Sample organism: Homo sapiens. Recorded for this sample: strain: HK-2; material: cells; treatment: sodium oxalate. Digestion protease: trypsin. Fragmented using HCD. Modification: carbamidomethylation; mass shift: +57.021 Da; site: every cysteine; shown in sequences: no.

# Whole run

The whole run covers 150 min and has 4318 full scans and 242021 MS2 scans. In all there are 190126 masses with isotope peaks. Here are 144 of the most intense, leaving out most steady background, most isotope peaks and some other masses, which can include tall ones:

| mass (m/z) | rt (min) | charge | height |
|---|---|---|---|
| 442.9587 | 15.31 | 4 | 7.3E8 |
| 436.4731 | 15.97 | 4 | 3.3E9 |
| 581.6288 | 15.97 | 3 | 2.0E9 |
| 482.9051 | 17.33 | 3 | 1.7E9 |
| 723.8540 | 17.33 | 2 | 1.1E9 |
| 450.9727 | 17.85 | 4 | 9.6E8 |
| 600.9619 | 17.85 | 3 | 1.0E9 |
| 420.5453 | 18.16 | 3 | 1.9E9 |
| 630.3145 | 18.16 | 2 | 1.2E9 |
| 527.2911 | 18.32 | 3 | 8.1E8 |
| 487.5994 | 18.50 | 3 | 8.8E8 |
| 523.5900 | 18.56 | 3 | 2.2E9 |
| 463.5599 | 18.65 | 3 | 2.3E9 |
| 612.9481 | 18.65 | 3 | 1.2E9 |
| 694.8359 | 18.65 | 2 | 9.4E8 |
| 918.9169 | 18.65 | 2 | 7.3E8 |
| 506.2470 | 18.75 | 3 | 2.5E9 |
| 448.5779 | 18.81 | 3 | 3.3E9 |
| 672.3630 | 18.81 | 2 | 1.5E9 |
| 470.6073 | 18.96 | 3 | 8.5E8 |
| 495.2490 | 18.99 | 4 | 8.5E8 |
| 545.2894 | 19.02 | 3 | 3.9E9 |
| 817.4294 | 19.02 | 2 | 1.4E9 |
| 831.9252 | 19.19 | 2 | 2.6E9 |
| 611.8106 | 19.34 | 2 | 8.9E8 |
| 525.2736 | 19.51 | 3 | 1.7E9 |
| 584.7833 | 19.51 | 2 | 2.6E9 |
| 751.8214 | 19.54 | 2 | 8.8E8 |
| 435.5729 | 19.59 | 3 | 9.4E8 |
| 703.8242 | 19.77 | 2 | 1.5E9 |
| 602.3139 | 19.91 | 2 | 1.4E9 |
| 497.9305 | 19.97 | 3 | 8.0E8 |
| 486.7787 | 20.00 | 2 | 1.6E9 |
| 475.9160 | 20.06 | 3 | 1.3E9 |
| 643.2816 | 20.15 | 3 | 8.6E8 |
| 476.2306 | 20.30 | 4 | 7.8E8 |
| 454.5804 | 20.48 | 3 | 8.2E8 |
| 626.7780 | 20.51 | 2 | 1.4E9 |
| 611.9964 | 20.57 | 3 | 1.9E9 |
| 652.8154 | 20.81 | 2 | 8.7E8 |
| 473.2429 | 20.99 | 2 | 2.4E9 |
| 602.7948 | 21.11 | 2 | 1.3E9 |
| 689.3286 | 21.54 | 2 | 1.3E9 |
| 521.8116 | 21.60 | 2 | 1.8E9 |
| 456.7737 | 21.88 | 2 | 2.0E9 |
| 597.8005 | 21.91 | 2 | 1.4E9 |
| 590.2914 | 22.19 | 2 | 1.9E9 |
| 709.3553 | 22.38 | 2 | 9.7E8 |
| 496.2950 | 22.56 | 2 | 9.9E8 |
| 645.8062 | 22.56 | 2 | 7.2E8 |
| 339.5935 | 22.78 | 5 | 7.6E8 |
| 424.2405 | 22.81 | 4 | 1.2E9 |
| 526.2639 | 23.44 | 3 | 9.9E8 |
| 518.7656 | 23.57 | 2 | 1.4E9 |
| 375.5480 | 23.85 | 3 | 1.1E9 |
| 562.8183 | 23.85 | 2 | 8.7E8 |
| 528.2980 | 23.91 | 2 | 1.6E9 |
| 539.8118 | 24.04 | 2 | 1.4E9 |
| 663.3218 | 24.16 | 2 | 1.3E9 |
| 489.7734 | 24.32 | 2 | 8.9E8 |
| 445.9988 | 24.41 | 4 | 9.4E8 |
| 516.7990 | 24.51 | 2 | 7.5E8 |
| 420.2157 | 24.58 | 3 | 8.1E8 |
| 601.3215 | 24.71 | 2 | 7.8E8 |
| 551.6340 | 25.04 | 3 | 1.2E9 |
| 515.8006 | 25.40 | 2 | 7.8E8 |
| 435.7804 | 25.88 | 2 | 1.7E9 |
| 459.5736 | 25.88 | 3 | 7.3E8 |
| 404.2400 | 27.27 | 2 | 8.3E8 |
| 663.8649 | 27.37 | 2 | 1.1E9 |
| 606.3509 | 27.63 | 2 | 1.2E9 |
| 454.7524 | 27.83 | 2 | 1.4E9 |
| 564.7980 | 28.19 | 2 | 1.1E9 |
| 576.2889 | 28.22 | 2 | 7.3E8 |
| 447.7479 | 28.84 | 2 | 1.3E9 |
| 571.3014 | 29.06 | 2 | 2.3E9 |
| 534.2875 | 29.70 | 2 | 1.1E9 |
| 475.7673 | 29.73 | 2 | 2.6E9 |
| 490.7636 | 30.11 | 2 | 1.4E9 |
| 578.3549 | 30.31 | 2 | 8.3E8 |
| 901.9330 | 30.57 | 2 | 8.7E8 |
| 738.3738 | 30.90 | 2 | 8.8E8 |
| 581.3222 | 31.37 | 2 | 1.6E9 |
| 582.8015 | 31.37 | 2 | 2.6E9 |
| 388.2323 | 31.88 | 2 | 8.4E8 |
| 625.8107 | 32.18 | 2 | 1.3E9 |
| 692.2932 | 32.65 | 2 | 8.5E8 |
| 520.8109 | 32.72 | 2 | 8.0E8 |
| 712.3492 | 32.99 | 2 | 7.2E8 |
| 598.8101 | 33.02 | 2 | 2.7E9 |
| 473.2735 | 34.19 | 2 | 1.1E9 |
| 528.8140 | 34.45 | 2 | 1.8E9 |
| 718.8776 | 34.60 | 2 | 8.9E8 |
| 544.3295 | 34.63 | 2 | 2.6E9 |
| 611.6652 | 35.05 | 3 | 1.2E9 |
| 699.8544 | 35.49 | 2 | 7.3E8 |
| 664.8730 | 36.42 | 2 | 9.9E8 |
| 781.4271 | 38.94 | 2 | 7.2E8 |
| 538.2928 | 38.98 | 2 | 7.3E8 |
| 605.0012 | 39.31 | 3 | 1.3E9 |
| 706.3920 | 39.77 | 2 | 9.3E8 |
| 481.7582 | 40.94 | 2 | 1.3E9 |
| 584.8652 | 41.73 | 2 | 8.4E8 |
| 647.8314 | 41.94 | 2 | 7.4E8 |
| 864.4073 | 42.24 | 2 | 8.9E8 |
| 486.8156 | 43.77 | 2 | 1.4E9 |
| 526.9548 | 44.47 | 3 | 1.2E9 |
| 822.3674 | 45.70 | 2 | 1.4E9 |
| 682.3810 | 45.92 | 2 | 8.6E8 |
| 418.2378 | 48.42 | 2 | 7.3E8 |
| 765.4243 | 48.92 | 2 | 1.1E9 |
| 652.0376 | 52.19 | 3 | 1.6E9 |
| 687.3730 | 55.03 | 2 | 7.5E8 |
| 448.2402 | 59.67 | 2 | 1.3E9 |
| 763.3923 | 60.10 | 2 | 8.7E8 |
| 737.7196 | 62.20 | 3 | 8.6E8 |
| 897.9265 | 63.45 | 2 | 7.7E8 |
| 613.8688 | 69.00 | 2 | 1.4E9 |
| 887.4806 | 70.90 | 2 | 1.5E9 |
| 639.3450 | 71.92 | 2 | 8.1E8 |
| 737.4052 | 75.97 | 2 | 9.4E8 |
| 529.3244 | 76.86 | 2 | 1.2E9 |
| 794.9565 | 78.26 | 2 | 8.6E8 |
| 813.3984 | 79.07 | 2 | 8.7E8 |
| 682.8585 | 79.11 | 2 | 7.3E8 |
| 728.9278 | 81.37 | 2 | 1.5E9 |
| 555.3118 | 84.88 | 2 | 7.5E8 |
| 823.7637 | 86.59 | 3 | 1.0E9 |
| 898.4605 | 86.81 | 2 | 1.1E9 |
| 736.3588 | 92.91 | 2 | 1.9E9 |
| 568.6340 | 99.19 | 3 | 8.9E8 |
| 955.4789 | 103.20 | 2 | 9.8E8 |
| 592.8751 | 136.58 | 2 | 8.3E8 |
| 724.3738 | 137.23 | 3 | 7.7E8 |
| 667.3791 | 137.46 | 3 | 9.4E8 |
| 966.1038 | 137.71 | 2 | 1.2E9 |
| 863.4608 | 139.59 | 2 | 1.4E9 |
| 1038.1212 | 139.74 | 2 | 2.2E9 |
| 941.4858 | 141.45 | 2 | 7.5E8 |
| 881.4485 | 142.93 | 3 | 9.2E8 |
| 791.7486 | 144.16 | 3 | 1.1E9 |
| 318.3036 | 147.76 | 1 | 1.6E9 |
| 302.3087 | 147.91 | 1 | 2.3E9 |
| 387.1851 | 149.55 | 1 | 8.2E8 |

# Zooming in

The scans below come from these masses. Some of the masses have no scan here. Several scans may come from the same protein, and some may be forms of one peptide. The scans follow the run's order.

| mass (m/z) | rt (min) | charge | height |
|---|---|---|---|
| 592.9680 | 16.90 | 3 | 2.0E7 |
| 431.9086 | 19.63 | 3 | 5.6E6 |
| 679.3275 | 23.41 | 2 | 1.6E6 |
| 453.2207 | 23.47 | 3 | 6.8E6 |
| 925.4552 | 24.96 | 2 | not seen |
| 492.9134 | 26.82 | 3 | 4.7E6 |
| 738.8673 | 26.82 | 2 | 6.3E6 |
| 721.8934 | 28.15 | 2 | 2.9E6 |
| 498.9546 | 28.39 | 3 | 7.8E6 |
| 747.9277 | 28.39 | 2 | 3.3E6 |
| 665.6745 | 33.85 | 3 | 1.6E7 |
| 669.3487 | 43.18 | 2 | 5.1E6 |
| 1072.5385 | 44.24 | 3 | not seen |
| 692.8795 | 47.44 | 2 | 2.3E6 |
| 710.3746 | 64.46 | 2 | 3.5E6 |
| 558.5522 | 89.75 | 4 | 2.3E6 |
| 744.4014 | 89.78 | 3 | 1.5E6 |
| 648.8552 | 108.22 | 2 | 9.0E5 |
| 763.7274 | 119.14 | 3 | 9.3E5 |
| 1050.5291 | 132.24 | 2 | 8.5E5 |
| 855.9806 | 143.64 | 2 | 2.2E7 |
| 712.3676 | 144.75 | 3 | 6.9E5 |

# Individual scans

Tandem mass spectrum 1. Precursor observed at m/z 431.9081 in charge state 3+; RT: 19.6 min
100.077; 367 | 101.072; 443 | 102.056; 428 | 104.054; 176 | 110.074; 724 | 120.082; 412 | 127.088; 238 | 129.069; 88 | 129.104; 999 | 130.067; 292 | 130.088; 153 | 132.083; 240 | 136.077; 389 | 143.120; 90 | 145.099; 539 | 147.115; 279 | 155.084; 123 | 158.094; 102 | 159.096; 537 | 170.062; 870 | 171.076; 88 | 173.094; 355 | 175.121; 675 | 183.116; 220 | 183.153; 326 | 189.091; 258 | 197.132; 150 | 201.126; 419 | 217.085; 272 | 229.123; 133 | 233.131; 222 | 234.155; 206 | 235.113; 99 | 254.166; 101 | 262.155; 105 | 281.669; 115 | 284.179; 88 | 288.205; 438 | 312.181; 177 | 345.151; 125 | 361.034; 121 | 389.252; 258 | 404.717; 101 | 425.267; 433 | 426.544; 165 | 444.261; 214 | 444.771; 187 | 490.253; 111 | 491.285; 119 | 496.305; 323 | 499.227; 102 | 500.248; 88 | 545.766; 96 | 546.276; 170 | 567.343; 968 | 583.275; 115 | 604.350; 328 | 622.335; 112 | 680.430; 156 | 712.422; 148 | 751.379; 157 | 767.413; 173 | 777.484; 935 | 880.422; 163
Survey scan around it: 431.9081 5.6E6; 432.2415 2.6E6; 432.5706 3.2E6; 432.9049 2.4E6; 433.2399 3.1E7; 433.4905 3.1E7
Peak labels: y1 +R (175.121), y2 +H (312.181), y3 +L (425.267), y4 +A (496.305), y5 +A (567.343), y6 +I (680.430), y7 +P (777.484), b2 +AT (173.094), y1-NH3 (158.094), b2-H2O (155.084), a2 (145.099), imm Q (101.072), imm E (102.056), imm H (110.074)
Interpretation: ATSEQPIAALHR
How sure: 99%
Competing matches: none in contention
Source protein: Serine--tRNA ligase, cytoplasmic (SARS1, P49591)

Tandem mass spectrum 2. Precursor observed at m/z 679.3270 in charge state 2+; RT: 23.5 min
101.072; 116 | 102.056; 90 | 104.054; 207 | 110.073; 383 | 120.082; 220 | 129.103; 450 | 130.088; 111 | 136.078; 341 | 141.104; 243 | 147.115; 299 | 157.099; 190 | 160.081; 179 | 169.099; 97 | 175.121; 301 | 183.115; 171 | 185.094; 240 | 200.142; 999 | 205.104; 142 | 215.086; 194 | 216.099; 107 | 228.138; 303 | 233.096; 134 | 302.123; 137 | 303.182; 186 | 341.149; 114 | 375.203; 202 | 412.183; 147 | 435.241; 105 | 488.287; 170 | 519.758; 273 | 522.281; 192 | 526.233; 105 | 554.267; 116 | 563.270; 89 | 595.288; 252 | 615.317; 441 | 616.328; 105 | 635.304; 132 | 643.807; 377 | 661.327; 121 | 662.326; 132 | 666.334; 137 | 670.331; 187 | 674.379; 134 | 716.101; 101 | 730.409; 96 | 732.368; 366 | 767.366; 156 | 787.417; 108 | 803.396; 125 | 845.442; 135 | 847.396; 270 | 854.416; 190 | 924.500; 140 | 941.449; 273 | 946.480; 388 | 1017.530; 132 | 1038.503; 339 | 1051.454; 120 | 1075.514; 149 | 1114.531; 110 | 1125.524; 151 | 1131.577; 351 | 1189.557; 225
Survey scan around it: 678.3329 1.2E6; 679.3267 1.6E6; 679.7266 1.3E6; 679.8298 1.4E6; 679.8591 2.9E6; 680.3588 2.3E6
Peak labels: y1 +K (147.115), y4 +PMF (522.281), y6 +GS (666.334), y8 +ST (854.416), y9 +S (941.449), y10 +P (1038.503), y10^2+ (519.758), y11 +S (1125.524), y11^2+ (563.270), b2 +MT (233.096), y1-H2O (129.103), y1-NH3 (130.088), y11-H2O^2+ (554.267), b2-H2O (215.086), b3-H2O (302.123), a2 (205.104), imm M (104.054), imm F (120.082)
Interpretation: MTSPSSTGSPMFK
How sure: 90%
Competing matches: none in contention
Source protein: Nuclear pore complex protein Nup153 (NUP153, P49790)

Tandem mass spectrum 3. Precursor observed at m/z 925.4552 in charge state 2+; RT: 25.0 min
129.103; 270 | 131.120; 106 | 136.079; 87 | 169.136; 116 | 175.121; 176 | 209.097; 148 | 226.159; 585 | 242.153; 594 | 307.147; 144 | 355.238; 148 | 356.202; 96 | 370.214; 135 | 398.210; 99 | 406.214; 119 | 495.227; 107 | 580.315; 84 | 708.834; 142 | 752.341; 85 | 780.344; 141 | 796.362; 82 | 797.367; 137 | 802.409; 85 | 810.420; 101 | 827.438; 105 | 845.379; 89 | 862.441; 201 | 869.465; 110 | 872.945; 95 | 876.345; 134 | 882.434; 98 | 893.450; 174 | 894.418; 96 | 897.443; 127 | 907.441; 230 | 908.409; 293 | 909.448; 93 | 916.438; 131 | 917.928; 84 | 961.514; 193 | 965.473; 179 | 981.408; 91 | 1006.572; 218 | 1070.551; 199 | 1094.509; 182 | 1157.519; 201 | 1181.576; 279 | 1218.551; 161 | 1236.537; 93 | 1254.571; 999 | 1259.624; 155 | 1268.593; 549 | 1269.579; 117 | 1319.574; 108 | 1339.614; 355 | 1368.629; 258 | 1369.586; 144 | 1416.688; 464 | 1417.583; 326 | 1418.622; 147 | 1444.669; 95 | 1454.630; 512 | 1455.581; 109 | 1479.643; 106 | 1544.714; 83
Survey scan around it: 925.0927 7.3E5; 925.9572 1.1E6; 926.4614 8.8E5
Peak labels: y2 +CK (307.147), y3 +V (406.214), y7 (981.408), y10 +PQI (1319.574), y11^2+ +P (708.834), y12 +K (1544.714), b12 (1444.669), y1-H2O (129.103), a12 (1416.688), precursor-H2O^2+ (916.438), imm Y (136.079)
Interpretation: (-17.03)-QPPKPPQIHYCDVCK
How sure: 90%
Competing matches: none in contention
Source protein: Zinc finger RNA-binding protein (ZFR, Q96KR1)

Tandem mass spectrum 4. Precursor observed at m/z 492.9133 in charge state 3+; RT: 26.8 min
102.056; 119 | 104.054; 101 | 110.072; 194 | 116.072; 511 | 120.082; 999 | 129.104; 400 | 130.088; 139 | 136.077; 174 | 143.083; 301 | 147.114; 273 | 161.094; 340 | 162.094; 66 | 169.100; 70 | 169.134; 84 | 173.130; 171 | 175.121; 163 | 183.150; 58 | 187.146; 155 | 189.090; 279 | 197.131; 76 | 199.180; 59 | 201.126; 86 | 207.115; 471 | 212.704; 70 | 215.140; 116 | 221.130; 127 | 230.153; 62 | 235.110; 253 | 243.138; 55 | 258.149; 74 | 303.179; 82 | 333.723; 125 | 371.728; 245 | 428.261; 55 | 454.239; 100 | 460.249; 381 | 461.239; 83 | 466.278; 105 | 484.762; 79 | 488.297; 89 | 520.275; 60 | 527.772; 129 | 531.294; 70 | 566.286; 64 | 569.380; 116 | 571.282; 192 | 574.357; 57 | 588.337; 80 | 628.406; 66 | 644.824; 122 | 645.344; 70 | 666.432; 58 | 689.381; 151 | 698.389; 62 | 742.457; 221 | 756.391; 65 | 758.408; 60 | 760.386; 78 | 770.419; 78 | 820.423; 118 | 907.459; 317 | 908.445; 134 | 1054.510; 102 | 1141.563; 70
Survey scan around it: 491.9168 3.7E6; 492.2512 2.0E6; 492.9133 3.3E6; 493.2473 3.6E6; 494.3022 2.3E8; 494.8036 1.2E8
Peak labels: y1 +K (147.114), y4 +PSE (460.249), y5 +K (588.337), y6 +T (689.381), y7 +M (820.423), y8 +S (907.459), y8^2+ (454.239), y9 +F (1054.510), y9^2+ (527.772), y10 +S (1141.563), y10^2+ (571.282), y11^2+ +F (644.824), b2 +ST (189.090), y1-H2O (129.104), y1-NH3 (130.088), y2-H2O (258.149), a2 (161.094), imm E (102.056), imm M (104.054), imm F (120.082)
Interpretation: STFSFSMTKPSEK
How sure: 99%
Competing matches: none in contention
Source protein: Nuclear pore complex protein Nup153 (NUP153, P49790)

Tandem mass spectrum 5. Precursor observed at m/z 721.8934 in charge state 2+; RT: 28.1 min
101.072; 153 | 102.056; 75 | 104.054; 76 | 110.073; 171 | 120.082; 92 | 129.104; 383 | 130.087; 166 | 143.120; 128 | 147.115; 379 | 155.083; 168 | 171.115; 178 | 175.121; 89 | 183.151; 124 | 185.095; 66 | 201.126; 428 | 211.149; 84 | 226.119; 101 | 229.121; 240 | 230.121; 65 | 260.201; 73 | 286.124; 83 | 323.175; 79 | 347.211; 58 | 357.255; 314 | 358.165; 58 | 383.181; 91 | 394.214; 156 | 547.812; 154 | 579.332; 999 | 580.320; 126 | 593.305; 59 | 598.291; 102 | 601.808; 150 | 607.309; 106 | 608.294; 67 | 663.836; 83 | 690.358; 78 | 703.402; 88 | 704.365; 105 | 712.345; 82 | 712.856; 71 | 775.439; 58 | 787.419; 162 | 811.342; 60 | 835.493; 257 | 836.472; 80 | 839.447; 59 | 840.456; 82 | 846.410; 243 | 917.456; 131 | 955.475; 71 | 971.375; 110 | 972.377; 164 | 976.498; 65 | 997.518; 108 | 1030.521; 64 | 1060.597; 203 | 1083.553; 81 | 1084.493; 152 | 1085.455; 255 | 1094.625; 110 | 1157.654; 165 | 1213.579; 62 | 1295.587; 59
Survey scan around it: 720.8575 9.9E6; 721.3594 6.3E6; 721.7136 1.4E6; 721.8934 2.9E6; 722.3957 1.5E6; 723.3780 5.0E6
Peak labels: y1 +R (175.121), y8 (835.493), y10 +PQ (1060.597), y11 +P (1157.654), y11^2+ (579.332), b2 +PG (155.083), b3 +M (286.124), b4 +P (383.181), b6 +PQ (608.294), internal GPA (226.119), internal PPQ (323.175), imm Q (101.072), imm M (104.054)
Interpretation: PGMPPQPQGPAPLR
How sure: 70%
Competing matches: none of these [30%]
Source protein: Zinc finger RNA-binding protein (ZFR, Q96KR1), if the peptide is right

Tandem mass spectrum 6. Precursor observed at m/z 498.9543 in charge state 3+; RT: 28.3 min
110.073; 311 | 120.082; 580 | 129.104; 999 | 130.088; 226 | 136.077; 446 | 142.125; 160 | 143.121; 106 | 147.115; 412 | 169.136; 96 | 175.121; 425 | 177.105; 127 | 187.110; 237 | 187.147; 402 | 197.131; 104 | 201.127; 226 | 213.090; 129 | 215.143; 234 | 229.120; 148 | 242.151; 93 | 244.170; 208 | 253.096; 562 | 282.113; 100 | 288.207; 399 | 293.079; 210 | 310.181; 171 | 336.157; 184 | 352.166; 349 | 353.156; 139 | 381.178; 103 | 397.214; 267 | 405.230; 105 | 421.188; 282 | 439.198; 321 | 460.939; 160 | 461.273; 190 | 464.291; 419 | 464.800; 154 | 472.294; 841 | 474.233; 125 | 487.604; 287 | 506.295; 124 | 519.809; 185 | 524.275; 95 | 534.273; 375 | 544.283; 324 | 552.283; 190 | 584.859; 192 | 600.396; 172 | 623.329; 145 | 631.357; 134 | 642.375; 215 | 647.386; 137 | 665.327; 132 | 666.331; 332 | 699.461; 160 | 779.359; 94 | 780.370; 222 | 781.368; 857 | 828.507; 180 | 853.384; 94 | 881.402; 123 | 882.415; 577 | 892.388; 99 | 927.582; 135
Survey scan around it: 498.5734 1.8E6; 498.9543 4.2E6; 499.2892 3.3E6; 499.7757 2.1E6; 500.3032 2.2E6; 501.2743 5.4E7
Peak labels: y1 +R (175.121), y2 +I (288.207), y4 +PS (472.294), y5 +K (600.396), y6 +V (699.461), y7 +E (828.507), y8 +V (927.582), y8^2+ (464.291), y10^2+ +LQ (584.859), y11^2+ +D (642.375), y12^3+ +P (460.939), y9-NH3^2+ (519.809), y12^3+ isotope (461.273)
Interpretation: NPDLQVEVKPSIR
How sure: 99%
Competing matches: none in contention
Source protein: Zinc finger RNA-binding protein (ZFR, Q96KR1)

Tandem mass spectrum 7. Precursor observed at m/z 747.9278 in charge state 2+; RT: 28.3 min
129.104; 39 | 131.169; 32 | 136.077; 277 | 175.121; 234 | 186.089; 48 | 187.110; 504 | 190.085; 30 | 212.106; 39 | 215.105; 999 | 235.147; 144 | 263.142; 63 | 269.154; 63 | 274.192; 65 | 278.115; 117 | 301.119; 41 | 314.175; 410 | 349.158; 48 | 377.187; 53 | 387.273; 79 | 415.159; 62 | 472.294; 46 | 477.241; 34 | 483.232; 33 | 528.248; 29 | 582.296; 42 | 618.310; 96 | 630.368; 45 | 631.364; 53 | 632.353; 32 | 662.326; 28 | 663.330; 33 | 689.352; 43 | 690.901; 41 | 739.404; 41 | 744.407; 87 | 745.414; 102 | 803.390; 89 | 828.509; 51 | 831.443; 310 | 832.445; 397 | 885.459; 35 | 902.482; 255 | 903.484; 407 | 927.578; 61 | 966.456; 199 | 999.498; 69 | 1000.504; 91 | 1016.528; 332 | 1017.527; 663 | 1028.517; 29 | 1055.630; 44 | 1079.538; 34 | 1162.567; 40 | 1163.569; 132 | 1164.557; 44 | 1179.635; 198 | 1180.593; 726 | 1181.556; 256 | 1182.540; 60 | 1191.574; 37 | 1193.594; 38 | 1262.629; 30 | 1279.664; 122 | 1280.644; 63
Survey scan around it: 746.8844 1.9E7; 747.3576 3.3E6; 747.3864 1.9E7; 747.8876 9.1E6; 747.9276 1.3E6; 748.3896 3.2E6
The same neutral mass as scan 6, at another charge and at about the same time. Recurring here: that scan's y1, y4, y7 and y8.
Peak labels: y1 +R (175.121), y4 +PSI (472.294), y7 +EVK (828.509), y8 +V (927.578), y9 +Q (1055.630), y12^2+ +PDL (690.901), b2 +NP (212.106), precursor-NH3^2+ (739.404)
Interpretation: NPDLQVEVKPSIR
How sure: 60%
Competing matches: none of these [40%]
Source protein: Zinc finger RNA-binding protein (ZFR, Q96KR1), if the peptide is right

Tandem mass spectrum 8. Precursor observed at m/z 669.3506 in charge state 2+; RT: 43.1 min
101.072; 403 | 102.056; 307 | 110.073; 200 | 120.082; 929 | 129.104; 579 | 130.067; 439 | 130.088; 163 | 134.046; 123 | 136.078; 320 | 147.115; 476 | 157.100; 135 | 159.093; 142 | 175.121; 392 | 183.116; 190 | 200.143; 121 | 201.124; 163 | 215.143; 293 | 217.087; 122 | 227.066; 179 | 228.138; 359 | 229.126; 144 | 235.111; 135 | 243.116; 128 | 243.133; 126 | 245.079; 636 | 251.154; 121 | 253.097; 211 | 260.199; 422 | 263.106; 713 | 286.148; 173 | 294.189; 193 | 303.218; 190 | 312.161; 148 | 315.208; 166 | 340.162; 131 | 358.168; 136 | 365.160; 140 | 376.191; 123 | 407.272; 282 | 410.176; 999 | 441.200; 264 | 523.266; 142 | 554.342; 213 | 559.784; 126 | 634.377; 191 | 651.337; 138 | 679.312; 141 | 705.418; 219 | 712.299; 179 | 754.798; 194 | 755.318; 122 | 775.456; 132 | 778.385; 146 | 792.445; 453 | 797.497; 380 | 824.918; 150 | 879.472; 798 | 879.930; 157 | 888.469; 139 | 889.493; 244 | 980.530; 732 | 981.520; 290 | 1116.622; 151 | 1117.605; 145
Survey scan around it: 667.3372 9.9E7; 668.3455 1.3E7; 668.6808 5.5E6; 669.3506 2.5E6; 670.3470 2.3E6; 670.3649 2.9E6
Peak labels: y1 +R (175.121), y5 (634.377), y6 +A (705.418), y7 +S (792.445), y8 +S (879.472), y9 +T (980.530), b2 +ED (245.079), b3 +I (358.168), b2-H2O (227.066), b4-H2O (441.200), a1 (102.056), a2 (217.087), imm Q (101.072), imm F (120.082)
Interpretation: EDITSSAQFALR
How sure: 99%
Competing matches: none in contention
Source protein: Zinc finger RNA-binding protein (ZFR, Q96KR1)

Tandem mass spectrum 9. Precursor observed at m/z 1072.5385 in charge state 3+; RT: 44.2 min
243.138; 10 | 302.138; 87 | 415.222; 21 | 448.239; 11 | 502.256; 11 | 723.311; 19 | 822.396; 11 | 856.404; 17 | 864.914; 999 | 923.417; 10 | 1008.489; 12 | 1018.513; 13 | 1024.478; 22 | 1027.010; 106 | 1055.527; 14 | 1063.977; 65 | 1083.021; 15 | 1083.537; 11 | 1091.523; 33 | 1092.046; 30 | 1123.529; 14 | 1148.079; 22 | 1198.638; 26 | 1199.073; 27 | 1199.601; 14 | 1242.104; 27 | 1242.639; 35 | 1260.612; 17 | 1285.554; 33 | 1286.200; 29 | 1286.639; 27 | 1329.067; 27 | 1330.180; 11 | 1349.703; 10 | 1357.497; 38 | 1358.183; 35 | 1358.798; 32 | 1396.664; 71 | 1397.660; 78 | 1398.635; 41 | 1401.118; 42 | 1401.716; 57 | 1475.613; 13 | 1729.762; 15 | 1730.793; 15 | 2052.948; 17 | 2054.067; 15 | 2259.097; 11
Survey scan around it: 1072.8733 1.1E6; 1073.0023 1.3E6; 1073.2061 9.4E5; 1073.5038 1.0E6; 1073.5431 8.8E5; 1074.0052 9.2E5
Peak labels: y6 (723.311), y8 +TV (923.417), y9 +T (1024.478), y10 +V (1123.529), y12 +HH (1397.660), y16 (1729.762), y19^2+ +PII (1027.010), y20^2+ +E (1091.523), y21^2+ +L (1148.079), y23^2+ +ST (1242.104), b3 +TAE (302.138), b4 +L (415.222), b5 +S (502.256), b13 (1260.612), y16-H2O^2+ (856.404), y19-NH3^2+ (1018.513), y20-NH3^2+ (1083.021)
Interpretation: TAELSGSSSTLEPIISSSAHHVTTVNSTNCK
How sure: 90%
Competing matches: none in contention
Source protein: Nuclear pore complex protein Nup153 (NUP153, P49790)

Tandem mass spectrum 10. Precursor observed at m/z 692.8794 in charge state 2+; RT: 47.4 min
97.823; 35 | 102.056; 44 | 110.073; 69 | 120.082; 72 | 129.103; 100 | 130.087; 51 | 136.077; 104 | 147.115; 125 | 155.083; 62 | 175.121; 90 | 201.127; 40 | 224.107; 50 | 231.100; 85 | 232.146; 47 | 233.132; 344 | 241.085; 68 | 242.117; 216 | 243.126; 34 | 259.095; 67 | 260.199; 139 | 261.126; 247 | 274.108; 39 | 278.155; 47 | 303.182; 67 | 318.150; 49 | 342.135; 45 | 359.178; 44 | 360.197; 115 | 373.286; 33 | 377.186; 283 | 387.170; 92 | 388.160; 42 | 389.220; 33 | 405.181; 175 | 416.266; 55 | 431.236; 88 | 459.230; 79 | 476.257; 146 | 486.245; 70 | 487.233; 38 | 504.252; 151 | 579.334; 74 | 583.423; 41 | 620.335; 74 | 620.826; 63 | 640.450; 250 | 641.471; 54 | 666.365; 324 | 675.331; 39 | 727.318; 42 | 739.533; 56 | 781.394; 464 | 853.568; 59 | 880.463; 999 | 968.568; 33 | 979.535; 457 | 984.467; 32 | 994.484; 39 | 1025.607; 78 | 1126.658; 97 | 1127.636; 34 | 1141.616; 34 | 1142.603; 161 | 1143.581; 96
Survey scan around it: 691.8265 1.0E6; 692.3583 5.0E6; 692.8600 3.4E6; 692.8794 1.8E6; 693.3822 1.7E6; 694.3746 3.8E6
Peak labels: y1 +K (147.115), y2 +I (260.199), y3 +I (373.286), y5 +PL (583.423), y6 +G (640.450), y8 +NV (853.568), y10 +GD (1025.607), y11 +T (1126.658), b2 +EE (259.095), y1-H2O (129.103), y1-NH3 (130.087), b2-H2O (241.085), b3-H2O (342.135), a1 (102.056), a2 (231.100)
Interpretation: EETGDNVGPLIIK
How sure: 99%
Competing matches: none in contention
Source protein: CDGSH iron-sulfur domain-containing protein 1 (CISD1, Q9NZ45)

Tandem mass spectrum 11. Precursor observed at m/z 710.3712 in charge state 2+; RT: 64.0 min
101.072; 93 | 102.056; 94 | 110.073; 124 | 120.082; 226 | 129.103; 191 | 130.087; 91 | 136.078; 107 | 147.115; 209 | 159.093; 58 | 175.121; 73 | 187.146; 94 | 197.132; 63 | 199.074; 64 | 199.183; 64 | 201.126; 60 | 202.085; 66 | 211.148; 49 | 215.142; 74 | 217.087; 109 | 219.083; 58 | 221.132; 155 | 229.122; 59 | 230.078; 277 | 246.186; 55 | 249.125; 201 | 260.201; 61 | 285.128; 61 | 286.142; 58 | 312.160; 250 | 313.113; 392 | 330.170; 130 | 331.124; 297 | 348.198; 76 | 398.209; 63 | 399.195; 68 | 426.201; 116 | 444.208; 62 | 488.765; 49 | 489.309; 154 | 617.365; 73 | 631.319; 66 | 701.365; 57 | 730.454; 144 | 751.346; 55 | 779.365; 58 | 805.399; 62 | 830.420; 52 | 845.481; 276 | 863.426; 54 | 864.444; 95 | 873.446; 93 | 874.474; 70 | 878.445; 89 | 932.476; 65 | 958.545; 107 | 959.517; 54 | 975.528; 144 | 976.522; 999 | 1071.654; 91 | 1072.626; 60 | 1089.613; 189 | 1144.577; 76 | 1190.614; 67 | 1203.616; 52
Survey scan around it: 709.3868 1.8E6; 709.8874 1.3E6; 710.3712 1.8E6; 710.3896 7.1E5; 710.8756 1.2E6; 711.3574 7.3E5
Peak labels: y1 +K (147.115), y2 +L (260.201), y4 +TQ (489.309), y5 +Q (617.365), y6 +L (730.454), y7 +D (845.481), y8 +M (976.522), y8^2+ (488.765), y9 +I (1089.613), b2 +DN (230.078), b3 +T (331.124), b4 +I (444.208), y1-H2O (129.103), y1-NH3 (130.087), b3-H2O (313.113), b4-H2O (426.201), a2 (202.085), precursor-H2O^2+ (701.365), internal TI-CO (187.146), internal TI-H2O (197.132), internal DL-CO (201.126), internal TI (215.142), internal DL (229.122), imm Q (101.072)
Interpretation: DNTIMDLQTQLK
How sure: 99%
Competing matches: none in contention
Source protein: ELKS/Rab6-interacting/CAST family member 1 (ERC1, Q8IUD2)

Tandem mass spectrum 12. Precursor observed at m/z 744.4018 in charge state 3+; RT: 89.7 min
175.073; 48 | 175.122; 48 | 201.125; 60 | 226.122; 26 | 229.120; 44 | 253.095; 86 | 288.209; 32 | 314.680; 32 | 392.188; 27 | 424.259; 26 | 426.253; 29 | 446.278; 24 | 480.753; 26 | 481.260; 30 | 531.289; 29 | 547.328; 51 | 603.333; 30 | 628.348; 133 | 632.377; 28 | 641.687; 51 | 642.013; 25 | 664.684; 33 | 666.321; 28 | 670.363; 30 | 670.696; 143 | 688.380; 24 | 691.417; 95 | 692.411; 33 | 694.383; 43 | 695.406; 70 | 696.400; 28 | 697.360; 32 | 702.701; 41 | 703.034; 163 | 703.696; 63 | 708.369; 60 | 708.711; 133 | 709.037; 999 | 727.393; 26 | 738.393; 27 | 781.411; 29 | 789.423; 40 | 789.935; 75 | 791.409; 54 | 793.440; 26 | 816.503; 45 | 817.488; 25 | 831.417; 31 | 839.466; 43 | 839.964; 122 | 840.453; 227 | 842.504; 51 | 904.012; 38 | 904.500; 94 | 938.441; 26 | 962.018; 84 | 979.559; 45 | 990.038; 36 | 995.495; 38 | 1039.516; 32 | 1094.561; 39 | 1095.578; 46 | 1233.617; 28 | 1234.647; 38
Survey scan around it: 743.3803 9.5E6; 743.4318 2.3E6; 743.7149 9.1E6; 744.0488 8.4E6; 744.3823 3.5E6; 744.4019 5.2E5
Peak labels: y1 +R (175.122), y4 +PGP (426.253), y8 (842.504), y9 +H (979.559), y15^2+ (789.935), y19^2+ (990.038), b2 +DH (253.095), y13-H2O^2+ (688.380), y15-NH3^2+ (781.411), b12-H2O (1234.647), precursor-H2O^3+ (738.393)
Interpretation: DHSSLLQGTLAEHFGVLPGPR
How sure: 90%
Competing matches: none in contention
Source protein: Regulation of nuclear pre-mRNA domain-containing protein 2 (RPRD2, Q5VT52)

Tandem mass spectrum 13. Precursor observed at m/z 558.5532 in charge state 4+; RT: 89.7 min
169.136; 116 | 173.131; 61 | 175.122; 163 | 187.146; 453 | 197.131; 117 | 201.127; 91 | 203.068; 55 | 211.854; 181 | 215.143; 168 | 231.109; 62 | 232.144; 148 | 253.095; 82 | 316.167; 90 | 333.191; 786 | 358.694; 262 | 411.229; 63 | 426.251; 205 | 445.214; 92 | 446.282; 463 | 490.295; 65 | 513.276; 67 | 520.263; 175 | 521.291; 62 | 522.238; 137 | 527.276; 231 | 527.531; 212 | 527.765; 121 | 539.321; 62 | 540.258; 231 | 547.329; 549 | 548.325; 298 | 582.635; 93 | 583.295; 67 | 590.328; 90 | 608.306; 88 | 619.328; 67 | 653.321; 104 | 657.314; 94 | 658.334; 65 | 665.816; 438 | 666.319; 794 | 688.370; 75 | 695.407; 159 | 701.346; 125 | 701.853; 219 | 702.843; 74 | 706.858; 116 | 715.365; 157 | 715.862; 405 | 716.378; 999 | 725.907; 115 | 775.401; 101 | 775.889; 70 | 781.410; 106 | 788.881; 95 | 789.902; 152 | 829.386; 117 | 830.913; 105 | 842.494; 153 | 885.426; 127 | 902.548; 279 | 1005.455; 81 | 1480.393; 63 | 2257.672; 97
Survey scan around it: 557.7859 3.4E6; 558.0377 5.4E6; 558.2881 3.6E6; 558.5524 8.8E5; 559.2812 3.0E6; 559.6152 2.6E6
The same neutral mass as scan 12, in a different charge state and at about the same time. Shared peaks include scan 12's b2, y1, y4 and y8.
Peak labels: y1 +R (175.122), y4 +PGP (426.251), y5 +L (539.321), y7 +GV (695.407), y8 +F (842.494), y11^2+ +AEH (590.328), y14^2+ +GTL (725.907), b2 +DH (253.095), b6 (653.321), y13-H2O^2+ (688.370), y15-NH3^2+ (781.410), b5-H2O (522.238), b15-NH3^2+ (788.881)
Interpretation: DHSSLLQGTLAEHFGVLPGPR
How sure: 90%
Competing matches: none in contention
Source protein: Regulation of nuclear pre-mRNA domain-containing protein 2 (RPRD2, Q5VT52)

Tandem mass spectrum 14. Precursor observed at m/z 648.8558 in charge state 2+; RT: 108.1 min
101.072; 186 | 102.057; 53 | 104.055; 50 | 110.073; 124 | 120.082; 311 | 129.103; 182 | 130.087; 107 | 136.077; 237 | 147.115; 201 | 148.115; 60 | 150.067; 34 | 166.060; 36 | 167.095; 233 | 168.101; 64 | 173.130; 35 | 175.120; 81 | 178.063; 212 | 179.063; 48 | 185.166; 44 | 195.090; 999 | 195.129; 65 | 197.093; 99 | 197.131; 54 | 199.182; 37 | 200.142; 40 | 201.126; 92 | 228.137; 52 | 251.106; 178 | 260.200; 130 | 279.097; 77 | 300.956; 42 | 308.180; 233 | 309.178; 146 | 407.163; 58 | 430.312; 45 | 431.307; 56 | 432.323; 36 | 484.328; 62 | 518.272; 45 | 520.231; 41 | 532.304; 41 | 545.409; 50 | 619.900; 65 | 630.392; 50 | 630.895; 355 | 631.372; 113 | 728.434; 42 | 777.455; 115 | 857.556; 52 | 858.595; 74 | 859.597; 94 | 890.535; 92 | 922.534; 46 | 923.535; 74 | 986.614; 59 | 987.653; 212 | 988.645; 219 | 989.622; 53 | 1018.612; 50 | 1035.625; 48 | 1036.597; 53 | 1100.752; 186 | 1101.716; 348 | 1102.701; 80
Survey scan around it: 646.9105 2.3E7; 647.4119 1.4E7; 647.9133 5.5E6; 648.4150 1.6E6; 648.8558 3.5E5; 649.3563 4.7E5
Peak labels: y1 +K (147.115), y2 +I (260.200), y5 +QEL (630.392), y6 +F (777.455), y7 +I (890.535), y8 +Q (1018.612), b2 +DY (279.097), b3 +Q (407.163), b4 +I (520.231), y1-H2O (129.103), y1-NH3 (130.087), y4-H2O (484.328), a2 (251.106), imm Q (101.072), imm E (102.057), imm F (120.082), imm Y (136.077)
Interpretation: DYQIFQELIK
How sure: 99%
Competing matches: none in contention
Source protein: DNA-directed RNA polymerase I subunit RPA2 (POLR1B, Q9H9Y6)

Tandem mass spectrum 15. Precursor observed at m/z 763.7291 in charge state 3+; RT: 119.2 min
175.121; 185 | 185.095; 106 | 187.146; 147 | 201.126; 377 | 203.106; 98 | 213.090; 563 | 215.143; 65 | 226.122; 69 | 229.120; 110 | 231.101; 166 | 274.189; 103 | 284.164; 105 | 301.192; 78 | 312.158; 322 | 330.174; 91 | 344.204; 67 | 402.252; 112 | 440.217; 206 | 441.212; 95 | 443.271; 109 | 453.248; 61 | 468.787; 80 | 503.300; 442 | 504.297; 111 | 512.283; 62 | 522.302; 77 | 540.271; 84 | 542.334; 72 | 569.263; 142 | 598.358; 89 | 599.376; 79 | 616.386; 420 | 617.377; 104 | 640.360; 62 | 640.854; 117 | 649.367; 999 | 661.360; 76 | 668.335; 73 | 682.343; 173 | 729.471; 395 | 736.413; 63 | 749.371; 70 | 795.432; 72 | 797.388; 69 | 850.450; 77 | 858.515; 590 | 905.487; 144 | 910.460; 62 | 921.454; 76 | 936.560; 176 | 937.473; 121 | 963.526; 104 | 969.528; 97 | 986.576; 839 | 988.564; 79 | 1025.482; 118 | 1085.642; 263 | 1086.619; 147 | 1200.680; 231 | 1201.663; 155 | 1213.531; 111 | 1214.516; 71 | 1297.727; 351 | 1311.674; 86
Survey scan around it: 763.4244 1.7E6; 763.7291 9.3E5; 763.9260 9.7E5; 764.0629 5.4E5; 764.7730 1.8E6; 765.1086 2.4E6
Peak labels: y1 +R (175.121), y4 +IYA (522.302), y6 +DV (736.413), y8 +CE (1025.482), y10 +GM (1213.531), b8 (850.450), b9 +L (963.526), y4-H2O (504.297)
Interpretation: LGDHLNSILLGMCEDVIYAR
How sure: 90%
Competing matches: none in contention
Source protein: Tyrosine-protein phosphatase non-receptor type 13 (PTPN13, Q12923)

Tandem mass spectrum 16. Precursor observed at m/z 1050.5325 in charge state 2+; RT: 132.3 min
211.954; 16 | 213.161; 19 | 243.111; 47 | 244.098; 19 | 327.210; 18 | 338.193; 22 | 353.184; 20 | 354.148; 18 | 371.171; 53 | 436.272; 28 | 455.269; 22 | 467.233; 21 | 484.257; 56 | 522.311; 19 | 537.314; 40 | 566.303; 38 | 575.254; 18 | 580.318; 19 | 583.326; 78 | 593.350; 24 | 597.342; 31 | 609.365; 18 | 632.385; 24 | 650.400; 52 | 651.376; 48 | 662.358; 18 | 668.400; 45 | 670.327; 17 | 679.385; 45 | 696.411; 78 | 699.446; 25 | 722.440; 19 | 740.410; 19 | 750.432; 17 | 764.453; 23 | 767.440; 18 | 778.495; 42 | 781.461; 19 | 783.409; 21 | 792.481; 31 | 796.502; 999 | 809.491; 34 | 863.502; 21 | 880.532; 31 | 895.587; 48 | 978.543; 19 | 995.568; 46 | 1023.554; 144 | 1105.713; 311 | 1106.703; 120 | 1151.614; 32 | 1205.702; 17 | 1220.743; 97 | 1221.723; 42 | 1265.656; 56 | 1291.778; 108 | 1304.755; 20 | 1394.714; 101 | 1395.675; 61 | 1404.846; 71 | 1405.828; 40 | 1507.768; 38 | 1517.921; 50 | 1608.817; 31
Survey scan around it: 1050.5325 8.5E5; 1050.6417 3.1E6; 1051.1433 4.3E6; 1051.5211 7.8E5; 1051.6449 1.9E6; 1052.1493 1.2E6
Peak labels: y4 (522.311), y5 +A (593.350), y6 +F (740.410), y8 +PW (1023.554), y9 +Q (1151.614), y10 +N (1265.656), y11 +E (1394.714), y12 +I (1507.768), y13 +T (1608.817), b3 +GGE (244.098), b6-H2O (575.254)
Interpretation: GGEFTTIENQPWFAAIYR
How sure: 90%
Competing matches: none in contention
Source protein: Urokinase-type plasminogen activator (PLAU, P00749)

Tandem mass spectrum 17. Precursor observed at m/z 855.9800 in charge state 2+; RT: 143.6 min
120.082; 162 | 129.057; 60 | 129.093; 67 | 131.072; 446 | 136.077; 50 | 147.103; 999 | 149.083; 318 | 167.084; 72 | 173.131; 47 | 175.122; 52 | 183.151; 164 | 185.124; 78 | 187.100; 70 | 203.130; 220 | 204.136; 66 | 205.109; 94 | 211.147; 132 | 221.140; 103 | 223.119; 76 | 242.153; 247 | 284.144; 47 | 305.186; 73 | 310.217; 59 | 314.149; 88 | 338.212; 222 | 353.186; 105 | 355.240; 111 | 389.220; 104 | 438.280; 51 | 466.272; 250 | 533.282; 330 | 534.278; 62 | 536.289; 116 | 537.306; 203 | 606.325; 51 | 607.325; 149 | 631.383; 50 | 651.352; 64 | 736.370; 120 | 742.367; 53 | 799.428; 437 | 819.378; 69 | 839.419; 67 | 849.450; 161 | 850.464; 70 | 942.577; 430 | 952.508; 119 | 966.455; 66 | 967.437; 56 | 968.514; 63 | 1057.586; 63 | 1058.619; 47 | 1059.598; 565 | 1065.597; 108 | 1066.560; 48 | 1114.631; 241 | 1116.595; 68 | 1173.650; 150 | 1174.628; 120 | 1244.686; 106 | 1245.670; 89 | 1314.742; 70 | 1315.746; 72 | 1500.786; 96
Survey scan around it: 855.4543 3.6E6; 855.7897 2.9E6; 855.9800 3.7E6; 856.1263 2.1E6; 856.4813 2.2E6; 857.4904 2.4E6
Peak labels: y2 +GK (204.136), y3 +T (305.186), y5 +PM (533.282), y14^2+ (799.428), b2 +IP (211.147), b8 (952.508), b9 +L (1065.597), a2 (183.151)
Interpretation: IPPWMEVVLIPMTGK
How sure: 99%
Competing matches: none in contention
Source protein: DNA-directed RNA polymerase I subunit RPA2 (POLR1B, Q9H9Y6)

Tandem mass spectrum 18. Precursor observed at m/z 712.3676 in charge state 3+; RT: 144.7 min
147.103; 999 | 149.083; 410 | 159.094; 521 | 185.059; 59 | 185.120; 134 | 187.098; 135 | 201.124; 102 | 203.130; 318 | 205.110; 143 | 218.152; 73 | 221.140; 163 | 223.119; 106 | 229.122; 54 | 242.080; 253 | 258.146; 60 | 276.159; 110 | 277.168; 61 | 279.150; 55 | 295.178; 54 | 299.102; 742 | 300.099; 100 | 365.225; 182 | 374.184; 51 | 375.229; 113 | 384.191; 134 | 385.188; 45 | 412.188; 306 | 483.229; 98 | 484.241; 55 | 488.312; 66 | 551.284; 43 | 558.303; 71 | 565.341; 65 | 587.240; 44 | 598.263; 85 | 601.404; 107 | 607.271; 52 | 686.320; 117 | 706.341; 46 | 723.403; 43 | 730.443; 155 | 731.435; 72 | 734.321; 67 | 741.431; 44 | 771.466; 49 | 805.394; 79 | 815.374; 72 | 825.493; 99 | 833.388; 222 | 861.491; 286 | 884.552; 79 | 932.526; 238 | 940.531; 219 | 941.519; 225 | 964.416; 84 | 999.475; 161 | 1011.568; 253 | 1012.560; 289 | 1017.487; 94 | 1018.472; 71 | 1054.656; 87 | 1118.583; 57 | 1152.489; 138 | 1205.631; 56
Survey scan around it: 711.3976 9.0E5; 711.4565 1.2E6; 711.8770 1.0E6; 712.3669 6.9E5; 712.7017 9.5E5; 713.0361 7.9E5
Peak labels: y2 +EK (276.159), y3 +V (375.229), y4 +L (488.312), y5 +L (601.404), y6 +E (730.443), y7 +M (861.491), y8 +A (932.526), y9 +W (1118.583), y10 +S (1205.631), b6 (686.320), b7 +F (833.388), b9 +PS (1017.487), y2-H2O (258.146), y9-NH3^2+ (551.284), b7-H2O (815.374), b9-H2O (999.475), a7 (805.394), internal PTWSDF (734.321), imm W (159.094)
Interpretation: VPTWSDFPSWAMELLVEK
How sure: 99%
Competing matches: none in contention
Source protein: Zinc finger RNA-binding protein (ZFR, Q96KR1)

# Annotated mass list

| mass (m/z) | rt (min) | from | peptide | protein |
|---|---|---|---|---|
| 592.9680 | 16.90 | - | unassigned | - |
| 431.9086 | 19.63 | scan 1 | ATSEQPIAALHR | SARS1 |
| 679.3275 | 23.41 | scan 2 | MTSPSSTGSPMFK | NUP153 |
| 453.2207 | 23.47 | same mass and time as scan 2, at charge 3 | MTSPSSTGSPMFK | NUP153 |
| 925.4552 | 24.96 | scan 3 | (-17.03)-QPPKPPQIHYCDVCK | ZFR |
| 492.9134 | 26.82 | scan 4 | STFSFSMTKPSEK | NUP153 |
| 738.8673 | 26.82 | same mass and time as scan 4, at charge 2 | STFSFSMTKPSEK | NUP153 |
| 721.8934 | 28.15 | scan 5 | PGMPPQPQGPAPLR (uncertain) | ZFR, if the peptide is right |
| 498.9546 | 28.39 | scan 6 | NPDLQVEVKPSIR | ZFR |
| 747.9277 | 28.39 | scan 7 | NPDLQVEVKPSIR (uncertain) | ZFR, if the peptide is right |
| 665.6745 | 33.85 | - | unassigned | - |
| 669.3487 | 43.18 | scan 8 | EDITSSAQFALR | ZFR |
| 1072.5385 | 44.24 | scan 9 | TAELSGSSSTLEPIISSSAHHVTTVNSTNCK | NUP153 |
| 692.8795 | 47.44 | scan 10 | EETGDNVGPLIIK | CISD1 |
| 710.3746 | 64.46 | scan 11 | DNTIMDLQTQLK | ERC1 |
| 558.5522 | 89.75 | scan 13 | DHSSLLQGTLAEHFGVLPGPR | RPRD2 |
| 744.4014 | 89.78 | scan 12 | DHSSLLQGTLAEHFGVLPGPR | RPRD2 |
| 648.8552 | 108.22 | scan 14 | DYQIFQELIK | POLR1B |
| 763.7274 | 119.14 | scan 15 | LGDHLNSILLGMCEDVIYAR | PTPN13 |
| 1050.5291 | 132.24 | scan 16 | GGEFTTIENQPWFAAIYR | PLAU |
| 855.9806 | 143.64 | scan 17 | IPPWMEVVLIPMTGK | POLR1B |
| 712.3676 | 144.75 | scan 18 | VPTWSDFPSWAMELLVEK | ZFR |

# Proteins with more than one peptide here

- Scans 2, 4 and 9: 3 peptides of Nuclear pore complex protein Nup153 (NUP153, P49790). These scans cover residues 514-526, 556-586 and 1149-1161 of its 1475 residues.
- Scans 3, 6, 8 and 18: 4 peptides of Zinc finger RNA-binding protein (ZFR, Q96KR1). These scans cover residues 323-337, 615-627, 936-953 and 1008-1019 of its 1074 residues. Scans 5 and 7 may belong here too.
- Scans 14 and 17: 2 peptides of DNA-directed RNA polymerase I subunit RPA2 (POLR1B, Q9H9Y6). These scans cover residues 261-270 and 589-603 of its 1135 residues.